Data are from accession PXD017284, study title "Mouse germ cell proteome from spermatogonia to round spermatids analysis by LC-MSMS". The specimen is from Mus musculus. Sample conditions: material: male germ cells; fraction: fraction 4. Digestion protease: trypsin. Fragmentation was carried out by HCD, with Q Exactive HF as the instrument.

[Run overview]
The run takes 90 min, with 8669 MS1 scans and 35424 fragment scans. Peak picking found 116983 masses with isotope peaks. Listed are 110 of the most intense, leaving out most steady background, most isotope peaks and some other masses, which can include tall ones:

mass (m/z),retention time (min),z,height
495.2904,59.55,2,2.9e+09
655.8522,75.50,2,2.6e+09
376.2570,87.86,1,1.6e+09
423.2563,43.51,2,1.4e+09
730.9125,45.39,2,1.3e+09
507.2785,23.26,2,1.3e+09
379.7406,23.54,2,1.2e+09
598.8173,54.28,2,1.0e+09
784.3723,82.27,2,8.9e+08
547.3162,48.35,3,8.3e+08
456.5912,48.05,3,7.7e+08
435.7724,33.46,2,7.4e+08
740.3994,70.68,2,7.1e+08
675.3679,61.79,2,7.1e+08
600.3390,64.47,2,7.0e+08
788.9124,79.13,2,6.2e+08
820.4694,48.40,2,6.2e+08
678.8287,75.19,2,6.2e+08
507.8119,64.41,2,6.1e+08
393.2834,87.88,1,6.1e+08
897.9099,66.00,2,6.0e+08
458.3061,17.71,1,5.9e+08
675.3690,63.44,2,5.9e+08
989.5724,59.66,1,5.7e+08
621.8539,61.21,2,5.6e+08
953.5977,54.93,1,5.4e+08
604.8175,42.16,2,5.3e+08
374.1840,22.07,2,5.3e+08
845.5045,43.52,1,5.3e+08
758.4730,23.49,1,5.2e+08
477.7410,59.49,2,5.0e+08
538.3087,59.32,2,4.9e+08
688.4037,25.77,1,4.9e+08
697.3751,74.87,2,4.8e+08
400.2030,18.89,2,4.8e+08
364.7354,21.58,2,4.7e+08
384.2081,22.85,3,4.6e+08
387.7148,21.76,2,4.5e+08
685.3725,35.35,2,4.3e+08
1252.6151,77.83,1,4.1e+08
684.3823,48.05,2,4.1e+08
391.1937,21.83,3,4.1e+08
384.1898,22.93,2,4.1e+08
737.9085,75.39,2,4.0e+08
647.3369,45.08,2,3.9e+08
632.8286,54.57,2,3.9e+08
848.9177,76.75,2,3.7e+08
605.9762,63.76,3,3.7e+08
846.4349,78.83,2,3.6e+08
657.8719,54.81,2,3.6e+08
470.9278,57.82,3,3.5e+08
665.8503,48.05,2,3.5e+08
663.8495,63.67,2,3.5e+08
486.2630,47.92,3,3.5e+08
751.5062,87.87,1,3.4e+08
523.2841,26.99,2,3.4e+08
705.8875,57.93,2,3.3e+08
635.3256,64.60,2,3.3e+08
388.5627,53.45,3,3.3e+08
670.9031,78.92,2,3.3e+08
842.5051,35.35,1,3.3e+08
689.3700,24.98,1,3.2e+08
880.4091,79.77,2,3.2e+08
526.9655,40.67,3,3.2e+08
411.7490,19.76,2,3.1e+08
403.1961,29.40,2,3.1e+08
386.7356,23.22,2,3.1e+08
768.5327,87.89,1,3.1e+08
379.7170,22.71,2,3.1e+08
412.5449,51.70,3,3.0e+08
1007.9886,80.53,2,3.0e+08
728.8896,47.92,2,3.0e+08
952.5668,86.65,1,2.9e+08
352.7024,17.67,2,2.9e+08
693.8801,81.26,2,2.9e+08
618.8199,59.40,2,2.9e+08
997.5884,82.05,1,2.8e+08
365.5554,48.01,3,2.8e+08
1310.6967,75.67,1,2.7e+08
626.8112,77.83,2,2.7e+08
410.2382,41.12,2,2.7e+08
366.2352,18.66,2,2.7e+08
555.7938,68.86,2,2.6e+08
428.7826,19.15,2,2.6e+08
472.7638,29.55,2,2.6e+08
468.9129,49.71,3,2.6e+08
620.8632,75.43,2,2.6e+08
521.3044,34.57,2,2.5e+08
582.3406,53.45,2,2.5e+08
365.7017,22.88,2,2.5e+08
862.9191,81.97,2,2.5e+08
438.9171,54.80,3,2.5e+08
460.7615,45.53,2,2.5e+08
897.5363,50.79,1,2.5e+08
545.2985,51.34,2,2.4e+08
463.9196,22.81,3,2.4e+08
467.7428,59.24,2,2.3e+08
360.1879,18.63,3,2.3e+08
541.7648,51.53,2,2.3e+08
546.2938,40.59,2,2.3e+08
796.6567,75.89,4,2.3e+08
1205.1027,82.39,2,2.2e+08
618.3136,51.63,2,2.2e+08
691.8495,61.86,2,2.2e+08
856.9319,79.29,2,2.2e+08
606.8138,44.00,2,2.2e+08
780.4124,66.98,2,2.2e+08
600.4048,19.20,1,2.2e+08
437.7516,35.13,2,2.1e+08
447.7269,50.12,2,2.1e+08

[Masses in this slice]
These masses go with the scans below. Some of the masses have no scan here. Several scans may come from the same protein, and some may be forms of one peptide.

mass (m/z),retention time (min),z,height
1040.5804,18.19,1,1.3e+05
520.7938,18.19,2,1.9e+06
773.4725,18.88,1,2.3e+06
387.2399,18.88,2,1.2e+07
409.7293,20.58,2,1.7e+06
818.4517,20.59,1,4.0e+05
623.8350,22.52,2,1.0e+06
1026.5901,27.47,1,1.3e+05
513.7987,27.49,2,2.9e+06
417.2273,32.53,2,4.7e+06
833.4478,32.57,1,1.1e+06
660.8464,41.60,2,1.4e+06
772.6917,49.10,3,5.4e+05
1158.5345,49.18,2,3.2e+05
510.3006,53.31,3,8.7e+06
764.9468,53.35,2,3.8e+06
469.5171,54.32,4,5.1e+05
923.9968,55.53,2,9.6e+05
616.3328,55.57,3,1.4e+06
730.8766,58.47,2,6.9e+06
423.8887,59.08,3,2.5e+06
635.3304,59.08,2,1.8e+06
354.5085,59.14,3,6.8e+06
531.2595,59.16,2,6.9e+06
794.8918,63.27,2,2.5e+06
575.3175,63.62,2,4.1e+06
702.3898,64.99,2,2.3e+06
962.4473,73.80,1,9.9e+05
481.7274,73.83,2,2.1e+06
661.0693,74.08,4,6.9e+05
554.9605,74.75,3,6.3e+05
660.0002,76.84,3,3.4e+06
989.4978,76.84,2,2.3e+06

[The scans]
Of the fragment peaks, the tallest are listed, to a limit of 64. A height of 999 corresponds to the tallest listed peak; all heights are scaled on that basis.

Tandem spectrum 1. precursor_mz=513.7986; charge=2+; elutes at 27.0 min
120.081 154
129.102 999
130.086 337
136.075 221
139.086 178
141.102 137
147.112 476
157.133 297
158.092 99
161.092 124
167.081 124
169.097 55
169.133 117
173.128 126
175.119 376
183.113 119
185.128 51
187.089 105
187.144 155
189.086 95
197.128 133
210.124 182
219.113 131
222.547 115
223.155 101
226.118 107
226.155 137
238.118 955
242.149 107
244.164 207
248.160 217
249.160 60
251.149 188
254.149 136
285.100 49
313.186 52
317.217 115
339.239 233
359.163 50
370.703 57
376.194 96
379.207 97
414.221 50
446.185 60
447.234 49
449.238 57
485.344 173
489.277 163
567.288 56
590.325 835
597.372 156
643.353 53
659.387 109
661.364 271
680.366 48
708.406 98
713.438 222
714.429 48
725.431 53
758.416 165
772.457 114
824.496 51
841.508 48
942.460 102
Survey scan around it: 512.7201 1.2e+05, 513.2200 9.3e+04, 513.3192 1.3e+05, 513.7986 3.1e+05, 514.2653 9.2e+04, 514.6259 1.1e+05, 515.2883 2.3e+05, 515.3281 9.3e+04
Identified fragments:
ion	m/z
y1-H2O	129.10
y1-NH3	130.09
y1	147.11
a2	161.09
b2	189.09
y2	248.16
b5	567.29
y5	597.37
b6	680.37
y6-NH3	708.41
y6	725.43
ID: TSLQHLVTK
Confidence in the match: high
From: Kinesin-like protein KIF15 (Kif15, Q6P9L6)

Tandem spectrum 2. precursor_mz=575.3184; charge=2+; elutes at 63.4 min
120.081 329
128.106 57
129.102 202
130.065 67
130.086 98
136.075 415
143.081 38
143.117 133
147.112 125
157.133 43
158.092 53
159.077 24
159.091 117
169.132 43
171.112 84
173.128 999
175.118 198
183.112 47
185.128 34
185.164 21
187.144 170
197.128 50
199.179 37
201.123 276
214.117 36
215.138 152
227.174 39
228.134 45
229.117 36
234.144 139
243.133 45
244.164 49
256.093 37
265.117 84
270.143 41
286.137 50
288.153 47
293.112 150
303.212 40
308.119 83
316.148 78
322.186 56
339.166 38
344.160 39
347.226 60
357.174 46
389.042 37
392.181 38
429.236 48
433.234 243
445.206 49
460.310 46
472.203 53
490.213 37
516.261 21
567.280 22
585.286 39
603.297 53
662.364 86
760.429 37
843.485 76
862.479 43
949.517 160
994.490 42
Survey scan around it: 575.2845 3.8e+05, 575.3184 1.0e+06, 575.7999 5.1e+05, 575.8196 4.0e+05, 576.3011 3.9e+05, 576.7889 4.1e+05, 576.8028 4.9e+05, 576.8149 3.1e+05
Identified fragments:
ion	m/z
y1-H2O	129.10
y1-NH3	130.09
y1	147.11
a2	173.13
b2-H2O	183.11
b2	201.12
y2	234.14
b3-H2O	270.14
b3	288.15
internal ISD	316.15
y3	347.23
b4-H2O	357.17
y4	460.31
y6	662.36
y8	862.48
y9	949.52
ID: SISSISDLISK
Confidence in the match: high
From: Microcephalin (Mcph1, Q7TT79)

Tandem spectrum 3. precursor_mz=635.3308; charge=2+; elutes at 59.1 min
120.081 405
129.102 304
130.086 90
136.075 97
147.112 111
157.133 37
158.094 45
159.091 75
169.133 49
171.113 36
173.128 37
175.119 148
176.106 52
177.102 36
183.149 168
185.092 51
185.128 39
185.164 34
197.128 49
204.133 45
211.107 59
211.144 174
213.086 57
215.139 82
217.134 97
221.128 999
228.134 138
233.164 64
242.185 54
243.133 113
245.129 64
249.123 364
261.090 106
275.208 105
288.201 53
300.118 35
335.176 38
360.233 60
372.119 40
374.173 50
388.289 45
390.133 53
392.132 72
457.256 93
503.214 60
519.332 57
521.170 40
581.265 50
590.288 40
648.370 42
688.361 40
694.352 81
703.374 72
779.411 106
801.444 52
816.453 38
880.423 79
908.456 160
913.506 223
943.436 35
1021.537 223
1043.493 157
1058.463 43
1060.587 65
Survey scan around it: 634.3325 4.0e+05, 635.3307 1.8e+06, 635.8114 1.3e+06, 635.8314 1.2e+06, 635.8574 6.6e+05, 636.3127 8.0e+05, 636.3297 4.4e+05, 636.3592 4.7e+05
Identified fragments:
ion	m/z
imm(F)	120.08
y1-H2O	129.10
y1-NH3	130.09
y1	147.11
internal LE-CO	215.14
a2	221.13
internal LK	242.19
internal LE	243.13
internal ML	245.13
b2	249.12
internal EM	261.09
y2	275.21
internal EME-H2O	372.12
internal LEM	374.17
y3	388.29
internal EME	390.13
internal MEM	392.13
internal LEME	503.21
y4	519.33
internal EMEM	521.17
y5	648.37
y6	779.41
y7	908.46
y8	1021.54
ID: TFLEMEMLKK
Confidence in the match: high
From: Kinesin-like protein KIF15 (Kif15, Q6P9L6)

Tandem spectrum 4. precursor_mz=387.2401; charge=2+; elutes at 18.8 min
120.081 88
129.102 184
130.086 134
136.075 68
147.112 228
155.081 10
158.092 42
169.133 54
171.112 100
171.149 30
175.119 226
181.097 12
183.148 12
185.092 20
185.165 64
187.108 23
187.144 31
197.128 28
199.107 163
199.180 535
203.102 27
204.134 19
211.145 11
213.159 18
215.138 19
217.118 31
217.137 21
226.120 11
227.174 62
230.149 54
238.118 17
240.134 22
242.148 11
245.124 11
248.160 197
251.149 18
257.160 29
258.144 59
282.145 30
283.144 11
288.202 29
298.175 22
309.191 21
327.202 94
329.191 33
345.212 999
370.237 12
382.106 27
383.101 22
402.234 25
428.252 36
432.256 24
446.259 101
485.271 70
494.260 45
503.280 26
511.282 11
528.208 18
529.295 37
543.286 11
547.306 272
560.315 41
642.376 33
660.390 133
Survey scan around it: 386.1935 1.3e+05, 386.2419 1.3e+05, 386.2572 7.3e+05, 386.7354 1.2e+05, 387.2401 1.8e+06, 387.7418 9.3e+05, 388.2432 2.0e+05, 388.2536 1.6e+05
Identified fragments:
ion	m/z
y1-H2O	129.10
y1-NH3	130.09
y1	147.11
internal TP-CO	171.11
internal TP-H2O	181.10
internal TT-H2O	185.09
internal IT-CO	187.14
internal IT-H2O	197.13
internal TP	199.11
a2	199.18
internal TT	203.10
internal IT	215.14
b2	227.17
y2-H2O	230.15
y2	248.16
y3-H2O	327.20
y3	345.21
y4-H2O	428.25
y4	446.26
y5-H2O	529.30
y5	547.31
y6-H2O	642.38
y6	660.39
ID: IITTPTK
Confidence in the match: high
From: Kinesin-like protein KIF15 (Kif15, Q6P9L6)

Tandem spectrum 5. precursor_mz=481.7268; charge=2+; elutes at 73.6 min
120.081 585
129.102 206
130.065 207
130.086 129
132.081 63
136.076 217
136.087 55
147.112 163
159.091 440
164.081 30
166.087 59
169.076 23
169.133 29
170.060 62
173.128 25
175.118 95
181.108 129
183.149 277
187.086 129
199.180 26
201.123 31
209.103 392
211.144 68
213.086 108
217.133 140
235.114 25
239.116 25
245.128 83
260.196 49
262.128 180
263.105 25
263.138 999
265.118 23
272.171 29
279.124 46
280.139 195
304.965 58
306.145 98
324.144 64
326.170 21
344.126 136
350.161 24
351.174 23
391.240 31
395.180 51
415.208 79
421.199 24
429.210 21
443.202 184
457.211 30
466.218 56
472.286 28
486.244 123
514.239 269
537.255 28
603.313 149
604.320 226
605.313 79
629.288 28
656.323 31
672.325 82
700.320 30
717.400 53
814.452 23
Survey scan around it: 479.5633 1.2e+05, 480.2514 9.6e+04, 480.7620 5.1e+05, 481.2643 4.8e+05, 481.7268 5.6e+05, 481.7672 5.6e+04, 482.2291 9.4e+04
Identified fragments:
ion	m/z
imm(F)	120.08
imm(Y)	136.08
imm(W)	159.09
y1	166.09
a2	181.11
b2	209.10
y2-H2O	245.13
b3-H2O	262.13
y2	263.14
b3	280.14
internal AAY	306.15
a4	415.21
b4	443.20
a5	486.24
b5	514.24
a6	672.33
b6	700.32
ID: HAAYAWPF
Confidence in the match: high
From: Bromodomain-containing protein 4 (Brd4, Q9ESU6) (or a close relative)

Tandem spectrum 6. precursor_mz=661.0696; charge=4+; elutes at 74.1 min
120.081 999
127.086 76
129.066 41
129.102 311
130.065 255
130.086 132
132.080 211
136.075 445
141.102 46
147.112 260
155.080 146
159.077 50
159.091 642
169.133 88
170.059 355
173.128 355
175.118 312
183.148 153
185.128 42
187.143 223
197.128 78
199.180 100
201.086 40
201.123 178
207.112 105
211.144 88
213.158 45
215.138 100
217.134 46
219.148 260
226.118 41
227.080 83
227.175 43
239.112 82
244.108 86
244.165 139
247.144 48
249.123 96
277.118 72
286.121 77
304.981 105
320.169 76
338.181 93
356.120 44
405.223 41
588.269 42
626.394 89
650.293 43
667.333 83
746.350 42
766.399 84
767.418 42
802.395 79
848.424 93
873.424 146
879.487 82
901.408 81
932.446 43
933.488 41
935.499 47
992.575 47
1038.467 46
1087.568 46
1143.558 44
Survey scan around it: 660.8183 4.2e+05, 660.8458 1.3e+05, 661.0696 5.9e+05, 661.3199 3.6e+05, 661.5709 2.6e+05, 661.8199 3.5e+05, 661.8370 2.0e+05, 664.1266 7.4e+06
Identified fragments:
ion	m/z
imm(F)	120.08
y1	175.12
a2	219.15
b2	247.14
y10^2	588.27
y14^2	802.40
y8	901.41
y9	1038.47
ID: FVFETENGLLALMHHSNHVDSSR at M+1
Confidence in the match: medium
From: Ubiquitin carboxyl-terminal hydrolase 24 (Usp24, B1AY13), if the peptide is right

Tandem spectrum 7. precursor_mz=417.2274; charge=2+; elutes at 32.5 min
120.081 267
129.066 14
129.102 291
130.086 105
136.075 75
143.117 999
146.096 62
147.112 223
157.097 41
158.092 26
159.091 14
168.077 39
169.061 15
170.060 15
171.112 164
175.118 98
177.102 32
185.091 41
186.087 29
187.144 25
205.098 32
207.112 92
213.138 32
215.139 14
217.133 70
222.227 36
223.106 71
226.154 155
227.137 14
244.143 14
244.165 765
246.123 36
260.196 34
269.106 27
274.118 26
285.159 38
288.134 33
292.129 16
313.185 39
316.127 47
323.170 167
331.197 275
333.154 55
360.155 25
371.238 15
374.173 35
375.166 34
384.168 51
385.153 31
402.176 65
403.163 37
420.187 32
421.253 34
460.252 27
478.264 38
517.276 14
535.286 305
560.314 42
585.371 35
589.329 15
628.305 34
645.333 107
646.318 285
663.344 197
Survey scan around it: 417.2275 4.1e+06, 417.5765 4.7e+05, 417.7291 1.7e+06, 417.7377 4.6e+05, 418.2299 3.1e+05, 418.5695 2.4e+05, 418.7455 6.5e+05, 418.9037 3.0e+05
Identified fragments:
ion	m/z
imm(F)	120.08
y1-H2O	129.10
y1-NH3	130.09
a2	143.12
y1	147.11
internal SP-CO	157.10
internal QG-CO	158.09
b2	171.11
internal GF-CO	177.10
internal SP	185.09
internal QG	186.09
internal GF	205.10
y2-H2O	226.15
y2-NH3	227.14
y2	244.17
internal GFS-H2O	274.12
internal GFS	292.13
y3-H2O	313.19
y6-H2O^2	323.17
y3	331.20
internal QGF	333.15
internal QGFS	420.19
y4-H2O	460.25
y4	478.26
y5-H2O	517.28
y5	535.29
y6-H2O	645.33
y6-NH3	646.32
y6	663.34
ID: GLQGFSPK
Confidence in the match: high
From: Kinesin-like protein KIF15 (Kif15, Q6P9L6)

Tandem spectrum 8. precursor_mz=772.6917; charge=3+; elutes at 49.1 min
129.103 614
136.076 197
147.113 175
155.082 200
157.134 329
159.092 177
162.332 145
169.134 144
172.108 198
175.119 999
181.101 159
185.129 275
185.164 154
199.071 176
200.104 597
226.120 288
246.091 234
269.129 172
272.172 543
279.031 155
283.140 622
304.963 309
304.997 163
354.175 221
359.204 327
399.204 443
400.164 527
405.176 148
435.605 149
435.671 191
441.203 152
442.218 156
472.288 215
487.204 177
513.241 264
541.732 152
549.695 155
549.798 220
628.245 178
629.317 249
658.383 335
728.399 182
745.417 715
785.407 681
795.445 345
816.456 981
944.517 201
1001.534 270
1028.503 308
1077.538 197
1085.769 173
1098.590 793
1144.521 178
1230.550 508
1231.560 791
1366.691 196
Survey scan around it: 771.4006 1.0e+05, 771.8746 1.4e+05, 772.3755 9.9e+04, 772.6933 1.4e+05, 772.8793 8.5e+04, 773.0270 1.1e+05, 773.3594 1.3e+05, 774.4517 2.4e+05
Identified fragments:
ion	m/z
y1	175.12
b2	246.09
y2	272.17
internal PGQ	283.14
internal PGQA	354.18
y3	359.20
internal PGMN	400.16
y4	472.29
y11^2	549.80
b6-NH3	628.25
y6	658.38
y7-NH3	728.40
y7	745.42
y8	816.46
y9	944.52
y10	1001.53
y11	1098.59
ID: MNSPSQSSPGMNPGQASSVLSPR
Confidence in the match: high
From: Nuclear receptor coactivator 2 (Ncoa2, Q61026)

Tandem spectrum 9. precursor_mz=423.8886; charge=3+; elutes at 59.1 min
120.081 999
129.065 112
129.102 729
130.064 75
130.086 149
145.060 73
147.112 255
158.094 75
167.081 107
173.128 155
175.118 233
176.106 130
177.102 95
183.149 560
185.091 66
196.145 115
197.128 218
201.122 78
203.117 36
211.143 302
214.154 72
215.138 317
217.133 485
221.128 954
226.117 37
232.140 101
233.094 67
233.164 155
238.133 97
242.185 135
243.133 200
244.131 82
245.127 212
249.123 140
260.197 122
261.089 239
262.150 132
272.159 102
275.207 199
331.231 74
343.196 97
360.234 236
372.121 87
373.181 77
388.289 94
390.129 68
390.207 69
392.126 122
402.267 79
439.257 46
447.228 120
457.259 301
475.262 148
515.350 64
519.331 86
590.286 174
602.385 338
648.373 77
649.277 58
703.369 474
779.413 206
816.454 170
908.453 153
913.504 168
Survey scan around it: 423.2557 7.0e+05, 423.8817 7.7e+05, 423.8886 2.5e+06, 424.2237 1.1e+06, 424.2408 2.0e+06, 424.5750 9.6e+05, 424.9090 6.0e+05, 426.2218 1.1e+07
The same neutral mass as scan 3, at another charge and at about the same time. Shared peaks include that scan's b2, y1, y2, y3, y4, y5, y6 and y7.
Identified fragments:
ion	m/z
imm(F)	120.08
y1-H2O	129.10
y1-NH3	130.09
y1	147.11
a2	221.13
b2	249.12
y2	275.21
internal EME-H2O	372.12
y3	388.29
internal EME	390.13
y6^2	390.21
y4	519.33
y5	648.37
y6	779.41
y7	908.45
ID: TFLEMEMLKK
Confidence in the match: high
From: Kinesin-like protein KIF15 (Kif15, Q6P9L6)

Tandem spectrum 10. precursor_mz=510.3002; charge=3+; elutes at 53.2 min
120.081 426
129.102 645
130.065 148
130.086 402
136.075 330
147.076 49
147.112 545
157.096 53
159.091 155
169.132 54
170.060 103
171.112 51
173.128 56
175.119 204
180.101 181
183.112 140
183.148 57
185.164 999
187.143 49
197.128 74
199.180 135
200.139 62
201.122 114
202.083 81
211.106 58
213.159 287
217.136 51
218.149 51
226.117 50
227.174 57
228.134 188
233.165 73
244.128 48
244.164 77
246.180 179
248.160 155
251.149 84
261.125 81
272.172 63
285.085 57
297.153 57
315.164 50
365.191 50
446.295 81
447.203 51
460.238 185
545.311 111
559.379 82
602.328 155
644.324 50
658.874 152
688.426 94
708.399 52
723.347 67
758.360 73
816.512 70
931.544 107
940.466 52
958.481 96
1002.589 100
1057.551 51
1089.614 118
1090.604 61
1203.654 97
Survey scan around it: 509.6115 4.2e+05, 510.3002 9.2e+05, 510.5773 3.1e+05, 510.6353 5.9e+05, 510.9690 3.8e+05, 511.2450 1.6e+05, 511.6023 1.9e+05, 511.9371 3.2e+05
Identified fragments:
ion	m/z
y1-H2O	129.10
y1-NH3	130.09
y1	147.11
internal LS-CO	173.13
internal LS-H2O	183.11
a2	185.16
internal LN-CO	200.14
internal LS	201.12
internal NS	202.08
b2	213.16
internal LN	228.13
internal DK	244.13
y2	246.18
internal LNS-H2O	297.15
internal LNS	315.16
y4	446.30
y10^2	545.31
y5	559.38
y11^2	602.33
y12^2	658.87
y6	688.43
y13^2	708.40
y7	816.51
y8	931.54
y9	1002.59
y10	1089.61
y11	1203.65
ID: IVLNSADKELSLVK
Confidence in the match: high
From: Kinesin-like protein KIF15 (Kif15, Q6P9L6)

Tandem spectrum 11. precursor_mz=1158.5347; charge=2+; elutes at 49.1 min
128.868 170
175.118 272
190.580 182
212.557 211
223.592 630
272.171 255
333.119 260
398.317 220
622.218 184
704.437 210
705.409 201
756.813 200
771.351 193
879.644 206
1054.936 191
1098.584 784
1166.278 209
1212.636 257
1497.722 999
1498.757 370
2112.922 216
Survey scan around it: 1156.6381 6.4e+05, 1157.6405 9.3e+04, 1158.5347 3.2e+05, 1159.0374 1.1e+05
The same neutral mass as scan 8, in a different charge state and at about the same time. Shared peaks include that scan's y1, y2 and y11.
Identified fragments:
ion	m/z
y1	175.12
y2	272.17
b3	333.12
y11	1098.58
y12	1212.64
y15	1497.72
ID: MNSPSQSSPGMNPGQASSVLSPR
Confidence in the match: fairly high
From: Nuclear receptor coactivator 2 (Ncoa2, Q61026)

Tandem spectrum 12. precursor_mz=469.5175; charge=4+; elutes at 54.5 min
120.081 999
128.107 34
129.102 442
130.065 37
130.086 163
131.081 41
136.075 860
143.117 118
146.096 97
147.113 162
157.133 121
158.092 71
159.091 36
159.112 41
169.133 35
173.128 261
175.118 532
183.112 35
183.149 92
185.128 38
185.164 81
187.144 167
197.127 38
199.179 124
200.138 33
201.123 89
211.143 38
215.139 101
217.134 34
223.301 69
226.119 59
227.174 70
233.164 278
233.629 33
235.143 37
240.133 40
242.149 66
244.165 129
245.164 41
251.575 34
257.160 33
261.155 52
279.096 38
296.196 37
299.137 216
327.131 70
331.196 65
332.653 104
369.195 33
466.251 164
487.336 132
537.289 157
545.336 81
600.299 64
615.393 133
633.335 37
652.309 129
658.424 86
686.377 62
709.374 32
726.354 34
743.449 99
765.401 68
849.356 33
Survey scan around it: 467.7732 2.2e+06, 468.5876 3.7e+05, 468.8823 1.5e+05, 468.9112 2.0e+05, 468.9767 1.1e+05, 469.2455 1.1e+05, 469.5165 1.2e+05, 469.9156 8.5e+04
Identified fragments:
ion	m/z
imm(F)	120.08
y1-NH3	158.09
y1	175.12
y3-NH3^2	200.14
a2	233.16
b2	261.16
y4	487.34
y5	615.39
y11^2	686.38
y6	743.45
ID: LFIQKEEELQQALKR at M+2
Confidence in the match: medium
From: CDK-activating kinase assembly factor MAT1 (Mnat1, P51949), if the peptide is right

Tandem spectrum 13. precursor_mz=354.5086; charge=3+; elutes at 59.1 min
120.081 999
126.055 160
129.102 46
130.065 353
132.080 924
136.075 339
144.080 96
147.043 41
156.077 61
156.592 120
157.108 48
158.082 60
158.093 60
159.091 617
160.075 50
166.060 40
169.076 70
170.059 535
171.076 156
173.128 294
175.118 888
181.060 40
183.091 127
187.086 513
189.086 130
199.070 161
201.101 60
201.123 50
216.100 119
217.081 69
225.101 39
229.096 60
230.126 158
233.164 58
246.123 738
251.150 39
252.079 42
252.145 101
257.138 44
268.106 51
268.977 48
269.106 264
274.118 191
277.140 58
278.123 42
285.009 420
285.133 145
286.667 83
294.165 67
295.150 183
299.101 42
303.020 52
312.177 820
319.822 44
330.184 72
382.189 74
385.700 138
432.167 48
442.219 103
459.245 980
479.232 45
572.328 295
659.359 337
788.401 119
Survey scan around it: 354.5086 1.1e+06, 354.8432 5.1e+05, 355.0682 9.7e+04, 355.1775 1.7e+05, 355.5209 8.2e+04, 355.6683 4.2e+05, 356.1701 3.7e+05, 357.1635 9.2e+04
Identified fragments:
ion	m/z
imm(F)	120.08
y2^2	156.59
y1-H2O	157.11
y1-NH3	158.09
imm(W)	159.09
internal SL-CO	173.13
y1	175.12
internal ES-CO	189.09
internal ES-H2O	199.07
internal SL	201.12
internal ES	217.08
y3^2	230.13
a2	246.12
internal FH-CO	257.14
b2	274.12
internal FH	285.13
y4^2	286.67
y2-H2O	294.17
y2-NH3	295.15
y2	312.18
y5^2	330.18
y6-H2O^2	385.70
y3-NH3	442.22
y3	459.25
y7-NH3^2	479.23
y4	572.33
y5	659.36
y6	788.40
ID: SWESLFHR
Confidence in the match: high
From: Glycerol-3-phosphate acyltransferase 2, mitochondrial (Gpat2, Q14DK4)

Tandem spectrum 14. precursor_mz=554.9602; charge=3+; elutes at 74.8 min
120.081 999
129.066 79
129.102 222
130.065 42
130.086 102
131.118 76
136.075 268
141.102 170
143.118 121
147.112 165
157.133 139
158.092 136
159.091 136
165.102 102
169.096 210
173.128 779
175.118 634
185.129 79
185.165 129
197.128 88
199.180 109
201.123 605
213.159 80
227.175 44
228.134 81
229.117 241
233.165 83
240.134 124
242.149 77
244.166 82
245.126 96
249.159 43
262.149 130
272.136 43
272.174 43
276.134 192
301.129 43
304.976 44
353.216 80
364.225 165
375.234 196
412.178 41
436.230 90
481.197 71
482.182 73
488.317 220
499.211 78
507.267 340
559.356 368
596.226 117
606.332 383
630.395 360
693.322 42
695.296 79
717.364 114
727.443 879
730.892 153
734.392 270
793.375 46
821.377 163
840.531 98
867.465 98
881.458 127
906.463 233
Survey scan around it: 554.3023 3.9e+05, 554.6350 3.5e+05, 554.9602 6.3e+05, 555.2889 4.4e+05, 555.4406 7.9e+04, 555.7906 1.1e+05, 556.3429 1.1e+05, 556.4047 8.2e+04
Identified fragments:
ion	m/z
internal PA-CO	141.10
internal AL-CO	157.13
y1-NH3	158.09
internal PA	169.10
a2	173.13
y1	175.12
internal AL	185.13
internal LL-CO	199.18
b2	201.12
internal LL	227.18
internal VQ	228.13
internal PAA	240.13
internal QL	242.15
y2-NH3	245.13
y2	262.15
internal LPAA	353.22
y7^2	364.23
y3	375.23
b4	482.18
y4	488.32
y5	559.36
b5	596.23
y6	630.40
b6	695.30
y7	727.44
y8	840.53
ID: SLEQNVQLPAALLSR with an aluminium ion in place of three protons (+23.958 Da) (unlocalised)
Confidence in the match: fairly high
From: DNA replication licensing factor MCM7 (Mcm7, Q61881)

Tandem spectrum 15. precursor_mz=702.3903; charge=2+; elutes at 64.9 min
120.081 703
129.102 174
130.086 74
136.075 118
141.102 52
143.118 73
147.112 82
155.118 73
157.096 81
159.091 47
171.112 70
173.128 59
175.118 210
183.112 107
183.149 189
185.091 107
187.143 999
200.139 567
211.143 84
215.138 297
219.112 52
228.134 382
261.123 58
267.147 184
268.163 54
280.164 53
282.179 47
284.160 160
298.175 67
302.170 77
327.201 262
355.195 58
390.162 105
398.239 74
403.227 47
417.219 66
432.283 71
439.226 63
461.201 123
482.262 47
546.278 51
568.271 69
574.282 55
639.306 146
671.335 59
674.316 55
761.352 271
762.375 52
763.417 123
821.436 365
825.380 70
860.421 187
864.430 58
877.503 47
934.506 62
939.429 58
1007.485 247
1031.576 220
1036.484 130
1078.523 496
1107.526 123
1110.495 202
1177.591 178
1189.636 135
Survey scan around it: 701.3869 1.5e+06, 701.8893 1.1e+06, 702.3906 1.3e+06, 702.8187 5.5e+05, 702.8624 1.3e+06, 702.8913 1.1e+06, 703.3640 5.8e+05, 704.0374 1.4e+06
Identified fragments:
ion	m/z
y1-H2O	129.10
y1-NH3	130.09
imm(Y)	136.08
y1	147.11
a2	187.14
b2	215.14
internal APL	282.18
b3-H2O	284.16
b3	302.17
b4-H2O	355.20
internal PYE	390.16
y4	432.28
internal PYEA	461.20
internal PYEAL	574.28
internal PLPYEA	671.34
y7	821.44
y9	1031.58
y11	1189.64
ID: TISAPLPYEALTK
Confidence in the match: high
From: Phosphorylase b kinase regulatory subunit alpha, skeletal muscle isoform (Phka1, P18826)
Likely interfering peptide: NLVAFVSQEAGNR, charge 2, m/z 702.86; its peaks: y1 175.12, b2 228.13, b3 327.20, b4 398.24, y4 417.22, y6 674.32, y7 761.35, y8 860.42, y9 1007.49, y10 1078.52, y11 1177.59

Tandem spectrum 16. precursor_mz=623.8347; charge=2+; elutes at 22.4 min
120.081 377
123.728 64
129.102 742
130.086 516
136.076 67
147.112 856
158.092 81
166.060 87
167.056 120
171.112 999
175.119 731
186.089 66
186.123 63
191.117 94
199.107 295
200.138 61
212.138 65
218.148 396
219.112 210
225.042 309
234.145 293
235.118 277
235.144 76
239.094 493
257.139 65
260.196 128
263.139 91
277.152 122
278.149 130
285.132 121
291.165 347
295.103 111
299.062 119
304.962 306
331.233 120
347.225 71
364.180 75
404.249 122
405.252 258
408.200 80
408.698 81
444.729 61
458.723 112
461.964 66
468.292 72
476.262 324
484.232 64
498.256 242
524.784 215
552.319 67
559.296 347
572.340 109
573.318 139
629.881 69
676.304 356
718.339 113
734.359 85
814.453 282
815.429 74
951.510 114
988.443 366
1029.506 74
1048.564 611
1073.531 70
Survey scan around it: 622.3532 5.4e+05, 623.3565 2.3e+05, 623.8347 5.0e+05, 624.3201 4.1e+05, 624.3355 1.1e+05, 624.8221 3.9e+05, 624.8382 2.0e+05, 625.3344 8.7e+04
Identified fragments:
ion	m/z
imm(F)	120.08
y1-H2O	129.10
y1-NH3	130.09
y1	147.11
a2	171.11
b2	199.11
y2-H2O	200.14
y2	218.15
internal PH	235.12
internal HF-CO	257.14
b3-H2O	278.15
internal HF	285.13
y3	331.23
b8^2	458.72
y4	468.29
y8^2	476.26
internal HFQA	484.23
y9^2	524.78
y10^2	573.32
internal PHFQAH	718.34
y7	814.45
y8	951.51
y9	1048.56
ID: TPPHFQAHLAK
Confidence in the match: high
From: Kinesin-like protein KIF15 (Kif15, Q6P9L6)

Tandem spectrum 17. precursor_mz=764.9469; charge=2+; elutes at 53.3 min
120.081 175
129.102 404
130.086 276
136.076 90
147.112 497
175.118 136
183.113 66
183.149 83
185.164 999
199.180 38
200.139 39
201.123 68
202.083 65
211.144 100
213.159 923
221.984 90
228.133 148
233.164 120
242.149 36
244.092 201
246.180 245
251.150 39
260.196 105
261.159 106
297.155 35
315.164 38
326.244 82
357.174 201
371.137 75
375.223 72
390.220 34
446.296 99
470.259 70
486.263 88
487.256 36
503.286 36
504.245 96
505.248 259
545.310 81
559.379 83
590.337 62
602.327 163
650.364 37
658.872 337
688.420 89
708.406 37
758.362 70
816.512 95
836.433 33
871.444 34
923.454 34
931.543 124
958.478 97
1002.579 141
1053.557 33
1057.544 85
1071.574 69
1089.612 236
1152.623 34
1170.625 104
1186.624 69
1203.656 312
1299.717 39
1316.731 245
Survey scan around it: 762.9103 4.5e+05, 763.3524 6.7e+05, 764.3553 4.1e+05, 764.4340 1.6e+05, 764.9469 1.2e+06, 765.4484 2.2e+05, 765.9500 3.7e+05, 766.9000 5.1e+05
Same neutral mass as scan 10, in a different charge state and at about the same time. Recurring here: that scan's y8, y9, y10, y10^2, y11, y11^2, y12^2 and y13^2.
Identified fragments:
ion	m/z
y1-H2O	129.10
y1-NH3	130.09
y1	147.11
internal LS-H2O	183.11
a2	185.16
internal LN-CO	200.14
internal LS	201.12
internal NS	202.08
b2	213.16
internal LN	228.13
y2	246.18
internal LNS-H2O	297.16
internal LNS	315.16
b3	326.24
y4	446.30
y10^2	545.31
y5	559.38
y11^2	602.33
y12-NH3^2	650.36
y12^2	658.87
y6	688.42
y13^2	708.41
y7	816.51
y8	931.54
y9	1002.58
y10	1089.61
b11-H2O	1152.62
b11	1170.63
y11-NH3	1186.62
y11	1203.66
y12-NH3	1299.72
y12	1316.73
ID: IVLNSADKELSLVK
Confidence in the match: high
From: Kinesin-like protein KIF15 (Kif15, Q6P9L6)

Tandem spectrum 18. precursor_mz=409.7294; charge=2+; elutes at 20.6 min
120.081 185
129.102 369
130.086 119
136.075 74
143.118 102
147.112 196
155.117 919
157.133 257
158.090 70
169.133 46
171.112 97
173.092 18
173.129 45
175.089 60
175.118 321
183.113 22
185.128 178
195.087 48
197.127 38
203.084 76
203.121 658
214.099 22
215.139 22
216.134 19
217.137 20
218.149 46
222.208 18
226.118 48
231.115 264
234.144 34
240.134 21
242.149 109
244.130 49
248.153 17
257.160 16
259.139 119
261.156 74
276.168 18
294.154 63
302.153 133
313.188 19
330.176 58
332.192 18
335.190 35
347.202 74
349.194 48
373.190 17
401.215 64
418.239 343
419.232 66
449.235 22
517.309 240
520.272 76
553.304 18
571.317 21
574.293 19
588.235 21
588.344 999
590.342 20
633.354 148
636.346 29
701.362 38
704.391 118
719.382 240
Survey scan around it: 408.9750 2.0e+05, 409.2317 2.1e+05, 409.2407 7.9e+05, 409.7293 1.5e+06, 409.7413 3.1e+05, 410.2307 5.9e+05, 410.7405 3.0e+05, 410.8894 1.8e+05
Identified fragments:
ion	m/z
internal AV-CO	143.12
y1-NH3	158.09
internal AV	171.11
internal AT	173.09
internal MA-CO	175.09
y1	175.12
internal MA	203.08
a2	203.12
internal AAT-H2O	226.12
b2	231.12
internal AVA	242.15
internal AAT	244.13
y2-NH3	259.14
y2	276.17
b3	302.15
internal AVAA	313.19
y3-NH3	330.18
y3	347.20
internal MAVA	373.19
y4	418.24
y5	517.31
y6-NH3	571.32
y6	588.34
y7	719.38
ID: VMAVAATR
Confidence in the match: high
From: BLOC-2 complex member HPS6 (Hps6, Q8BLY7)
Likely interfering peptide: LAALNTSK, charge 2, m/z 409.24; its peaks: y1 147.11, b2 185.13, y2 234.14, y3 335.19, y4 449.24, y6 633.35, y7 704.39

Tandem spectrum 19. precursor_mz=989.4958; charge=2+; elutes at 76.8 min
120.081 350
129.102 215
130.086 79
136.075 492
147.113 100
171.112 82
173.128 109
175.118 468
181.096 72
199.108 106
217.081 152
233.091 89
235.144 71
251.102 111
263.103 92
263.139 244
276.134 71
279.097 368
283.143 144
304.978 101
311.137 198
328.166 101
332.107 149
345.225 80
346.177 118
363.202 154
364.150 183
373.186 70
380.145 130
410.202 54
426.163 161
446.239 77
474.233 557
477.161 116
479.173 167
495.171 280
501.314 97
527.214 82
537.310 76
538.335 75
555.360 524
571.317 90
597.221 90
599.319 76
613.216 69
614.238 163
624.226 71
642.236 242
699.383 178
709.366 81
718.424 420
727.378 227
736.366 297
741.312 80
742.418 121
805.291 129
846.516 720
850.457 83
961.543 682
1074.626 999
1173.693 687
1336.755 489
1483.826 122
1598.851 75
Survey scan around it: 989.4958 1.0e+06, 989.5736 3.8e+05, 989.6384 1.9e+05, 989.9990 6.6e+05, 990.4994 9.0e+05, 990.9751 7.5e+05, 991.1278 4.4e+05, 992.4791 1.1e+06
Identified fragments:
ion	m/z
imm(F)	120.08
imm(Y)	136.08
internal AV	171.11
y1	175.12
internal DT	217.08
internal YV-CO	235.14
a2	251.10
internal DF	263.10
internal YV	263.14
b2	279.10
internal FY-CO	283.14
internal FY	311.14
internal DTD	332.11
y3	345.23
internal TDF	364.15
b3	380.15
internal DFY	426.16
b4-H2O	477.16
internal DTDF	479.17
b4	495.17
internal TDFY	527.21
y5-NH3	538.34
y5	555.36
b5-H2O	624.23
b5	642.24
y6	718.42
y12^2	742.42
y7	846.52
y14^2	850.46
y8	961.54
y9	1074.63
y10	1173.69
y11	1336.76
y12	1483.83
y13	1598.85
ID: YDTDFYVLDKYPLAVR
Confidence in the match: high
From: Aspartate--tRNA ligase, cytoplasmic (Dars1, Q922B2)

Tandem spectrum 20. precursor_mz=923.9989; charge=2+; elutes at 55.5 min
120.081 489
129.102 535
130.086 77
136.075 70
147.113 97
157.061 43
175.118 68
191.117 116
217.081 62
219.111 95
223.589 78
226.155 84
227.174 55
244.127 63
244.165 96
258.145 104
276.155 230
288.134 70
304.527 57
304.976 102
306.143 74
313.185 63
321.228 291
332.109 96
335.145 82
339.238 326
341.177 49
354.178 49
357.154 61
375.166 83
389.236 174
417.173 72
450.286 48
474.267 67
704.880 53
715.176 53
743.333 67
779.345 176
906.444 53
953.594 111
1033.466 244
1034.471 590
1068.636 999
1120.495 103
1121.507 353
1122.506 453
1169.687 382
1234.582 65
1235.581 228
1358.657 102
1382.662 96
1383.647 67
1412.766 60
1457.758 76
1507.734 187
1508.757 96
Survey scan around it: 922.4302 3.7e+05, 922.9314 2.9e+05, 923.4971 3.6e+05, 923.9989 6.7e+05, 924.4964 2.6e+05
Identified fragments:
ion	m/z
imm(F)	120.08
y1	175.12
a2	191.12
b2	219.11
b3-H2O	288.13
b3	306.14
internal SED	332.11
b4-H2O	417.17
y4	474.27
b7	779.35
b10	1034.47
y10	1068.64
y11	1169.69
ID: AFSEDKTPSALILTPTR
Confidence in the match: fairly high
From: Probable ATP-dependent RNA helicase DDX59 (Ddx59, Q9DBN9)

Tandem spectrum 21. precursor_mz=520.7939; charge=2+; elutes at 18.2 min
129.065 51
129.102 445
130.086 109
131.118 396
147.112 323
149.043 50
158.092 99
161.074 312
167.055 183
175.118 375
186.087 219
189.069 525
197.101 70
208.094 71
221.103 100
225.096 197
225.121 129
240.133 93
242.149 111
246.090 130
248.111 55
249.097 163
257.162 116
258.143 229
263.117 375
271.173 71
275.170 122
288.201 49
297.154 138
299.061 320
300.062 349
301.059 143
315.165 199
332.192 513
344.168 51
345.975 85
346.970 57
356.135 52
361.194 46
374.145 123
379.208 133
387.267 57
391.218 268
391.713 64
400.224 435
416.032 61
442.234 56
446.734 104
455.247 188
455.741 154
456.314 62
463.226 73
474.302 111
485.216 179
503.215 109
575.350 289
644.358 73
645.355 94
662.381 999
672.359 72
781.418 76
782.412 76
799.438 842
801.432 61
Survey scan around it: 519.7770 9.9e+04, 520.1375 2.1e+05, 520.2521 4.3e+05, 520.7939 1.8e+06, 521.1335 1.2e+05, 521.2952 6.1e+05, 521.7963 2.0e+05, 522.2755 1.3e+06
Identified fragments:
ion	m/z
y1-NH3	158.09
y1	175.12
b2-NH3	225.12
b2	242.15
y2-NH3	271.17
y2	288.20
b3-H2O	361.19
b3	379.21
y3	387.27
y7-H2O^2	391.22
y7-NH3^2	391.71
y7^2	400.22
y8-H2O^2	455.25
y8-NH3^2	455.74
y4	474.30
y5	575.35
y6-NH3	645.36
y6	662.38
y7-NH3	782.41
y7	799.44
ID: LQHSTSVLR
Confidence in the match: high
From: IQ motif and Sec7 domain 1 (Iqsec1, A0A1D5RM83)

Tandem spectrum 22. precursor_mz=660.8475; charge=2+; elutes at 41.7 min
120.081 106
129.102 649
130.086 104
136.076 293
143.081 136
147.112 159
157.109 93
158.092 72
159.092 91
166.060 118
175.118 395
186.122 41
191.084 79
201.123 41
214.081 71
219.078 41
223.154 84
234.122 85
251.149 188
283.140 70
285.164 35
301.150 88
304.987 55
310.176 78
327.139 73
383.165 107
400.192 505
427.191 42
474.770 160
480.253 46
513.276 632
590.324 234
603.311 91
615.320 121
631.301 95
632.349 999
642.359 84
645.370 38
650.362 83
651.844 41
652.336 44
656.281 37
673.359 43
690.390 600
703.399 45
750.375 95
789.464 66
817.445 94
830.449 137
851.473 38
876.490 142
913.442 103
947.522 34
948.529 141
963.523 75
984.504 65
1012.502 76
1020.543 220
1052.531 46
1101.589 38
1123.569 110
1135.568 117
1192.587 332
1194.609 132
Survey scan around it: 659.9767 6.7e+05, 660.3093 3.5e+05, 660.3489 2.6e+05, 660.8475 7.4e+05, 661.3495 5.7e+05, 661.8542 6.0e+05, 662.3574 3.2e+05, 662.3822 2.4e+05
Identified fragments:
ion	m/z
imm(F)	120.08
y1-H2O	157.11
y1-NH3	158.09
y1	175.12
b2	186.12
b3-H2O	283.14
b3	301.15
b5-H2O	427.19
y4	480.25
a7	603.31
b7	631.30
precursor-H2O^2	651.84
precursor-NH3^2	652.34
y6-NH3	673.36
y6	690.39
y7	789.46
y8	876.49
y9	963.52
y10	1020.54
y11	1135.57
y12	1192.59
ID: KGDGSSVPLSFAR
Confidence in the match: high
From: Nucleolar MIF4G domain-containing protein 1 (Nom1, Q3UFM5)

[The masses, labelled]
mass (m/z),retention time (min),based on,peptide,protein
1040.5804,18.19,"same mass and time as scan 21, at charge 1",LQHSTSVLR,Iqsec1
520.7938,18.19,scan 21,LQHSTSVLR,Iqsec1
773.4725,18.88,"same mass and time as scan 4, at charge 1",IITTPTK,Kif15
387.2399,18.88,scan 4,IITTPTK,Kif15
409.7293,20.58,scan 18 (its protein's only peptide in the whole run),VMAVAATR,Hps6 (rests on one peptide)
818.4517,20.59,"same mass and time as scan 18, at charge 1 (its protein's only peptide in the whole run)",VMAVAATR,Hps6 (rests on one peptide)
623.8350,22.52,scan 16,TPPHFQAHLAK,Kif15
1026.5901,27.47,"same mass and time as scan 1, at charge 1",TSLQHLVTK,Kif15
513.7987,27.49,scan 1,TSLQHLVTK,Kif15
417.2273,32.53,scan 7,GLQGFSPK,Kif15
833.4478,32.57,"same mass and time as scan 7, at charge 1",GLQGFSPK,Kif15
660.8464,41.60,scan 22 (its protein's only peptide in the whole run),KGDGSSVPLSFAR,Nom1 (rests on one peptide)
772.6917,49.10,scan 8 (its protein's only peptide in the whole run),MNSPSQSSPGMNPGQASSVLSPR,Ncoa2 (rests on one peptide)
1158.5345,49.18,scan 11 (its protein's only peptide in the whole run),MNSPSQSSPGMNPGQASSVLSPR,Ncoa2 (rests on one peptide)
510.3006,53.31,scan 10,IVLNSADKELSLVK,Kif15
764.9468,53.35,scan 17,IVLNSADKELSLVK,Kif15
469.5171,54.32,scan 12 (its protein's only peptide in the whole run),LFIQKEEELQQALKR at M+2 (uncertain),"Mnat1, if the peptide is right (rests on one peptide)"
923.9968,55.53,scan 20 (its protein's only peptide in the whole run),AFSEDKTPSALILTPTR,Ddx59 (rests on one peptide)
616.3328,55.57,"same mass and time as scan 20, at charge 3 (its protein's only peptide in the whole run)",AFSEDKTPSALILTPTR,Ddx59 (rests on one peptide)
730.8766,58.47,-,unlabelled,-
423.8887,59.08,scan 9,TFLEMEMLKK,Kif15
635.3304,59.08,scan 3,TFLEMEMLKK,Kif15
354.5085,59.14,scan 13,SWESLFHR,Gpat2
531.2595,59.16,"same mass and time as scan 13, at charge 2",SWESLFHR,Gpat2
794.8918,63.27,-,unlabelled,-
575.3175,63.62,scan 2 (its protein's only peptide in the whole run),SISSISDLISK,Mcph1 (rests on one peptide)
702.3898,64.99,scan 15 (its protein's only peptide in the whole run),TISAPLPYEALTK,Phka1 (rests on one peptide)
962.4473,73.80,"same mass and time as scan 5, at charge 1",HAAYAWPF,Brd4 (or a close relative)
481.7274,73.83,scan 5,HAAYAWPF,Brd4 (or a close relative)
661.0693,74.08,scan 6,FVFETENGLLALMHHSNHVDSSR at M+1 (uncertain),"Usp24, if the peptide is right"
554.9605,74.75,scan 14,SLEQNVQLPAALLSR with an aluminium ion in place of three protons (+23.958 Da); the site is not settled,Mcm7
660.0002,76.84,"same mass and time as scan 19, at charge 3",YDTDFYVLDKYPLAVR,Dars1
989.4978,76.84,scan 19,YDTDFYVLDKYPLAVR,Dars1

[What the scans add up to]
- Scans 1, 3, 4, 7, 9, 10, 16 and 17: 6 peptides of Kinesin-like protein KIF15 (Kif15, Q6P9L6). These scans cover residues 563-570, 658-664, 805-818, 1144-1154, 1171-1179 and 1322-1331 of its 1387 residues.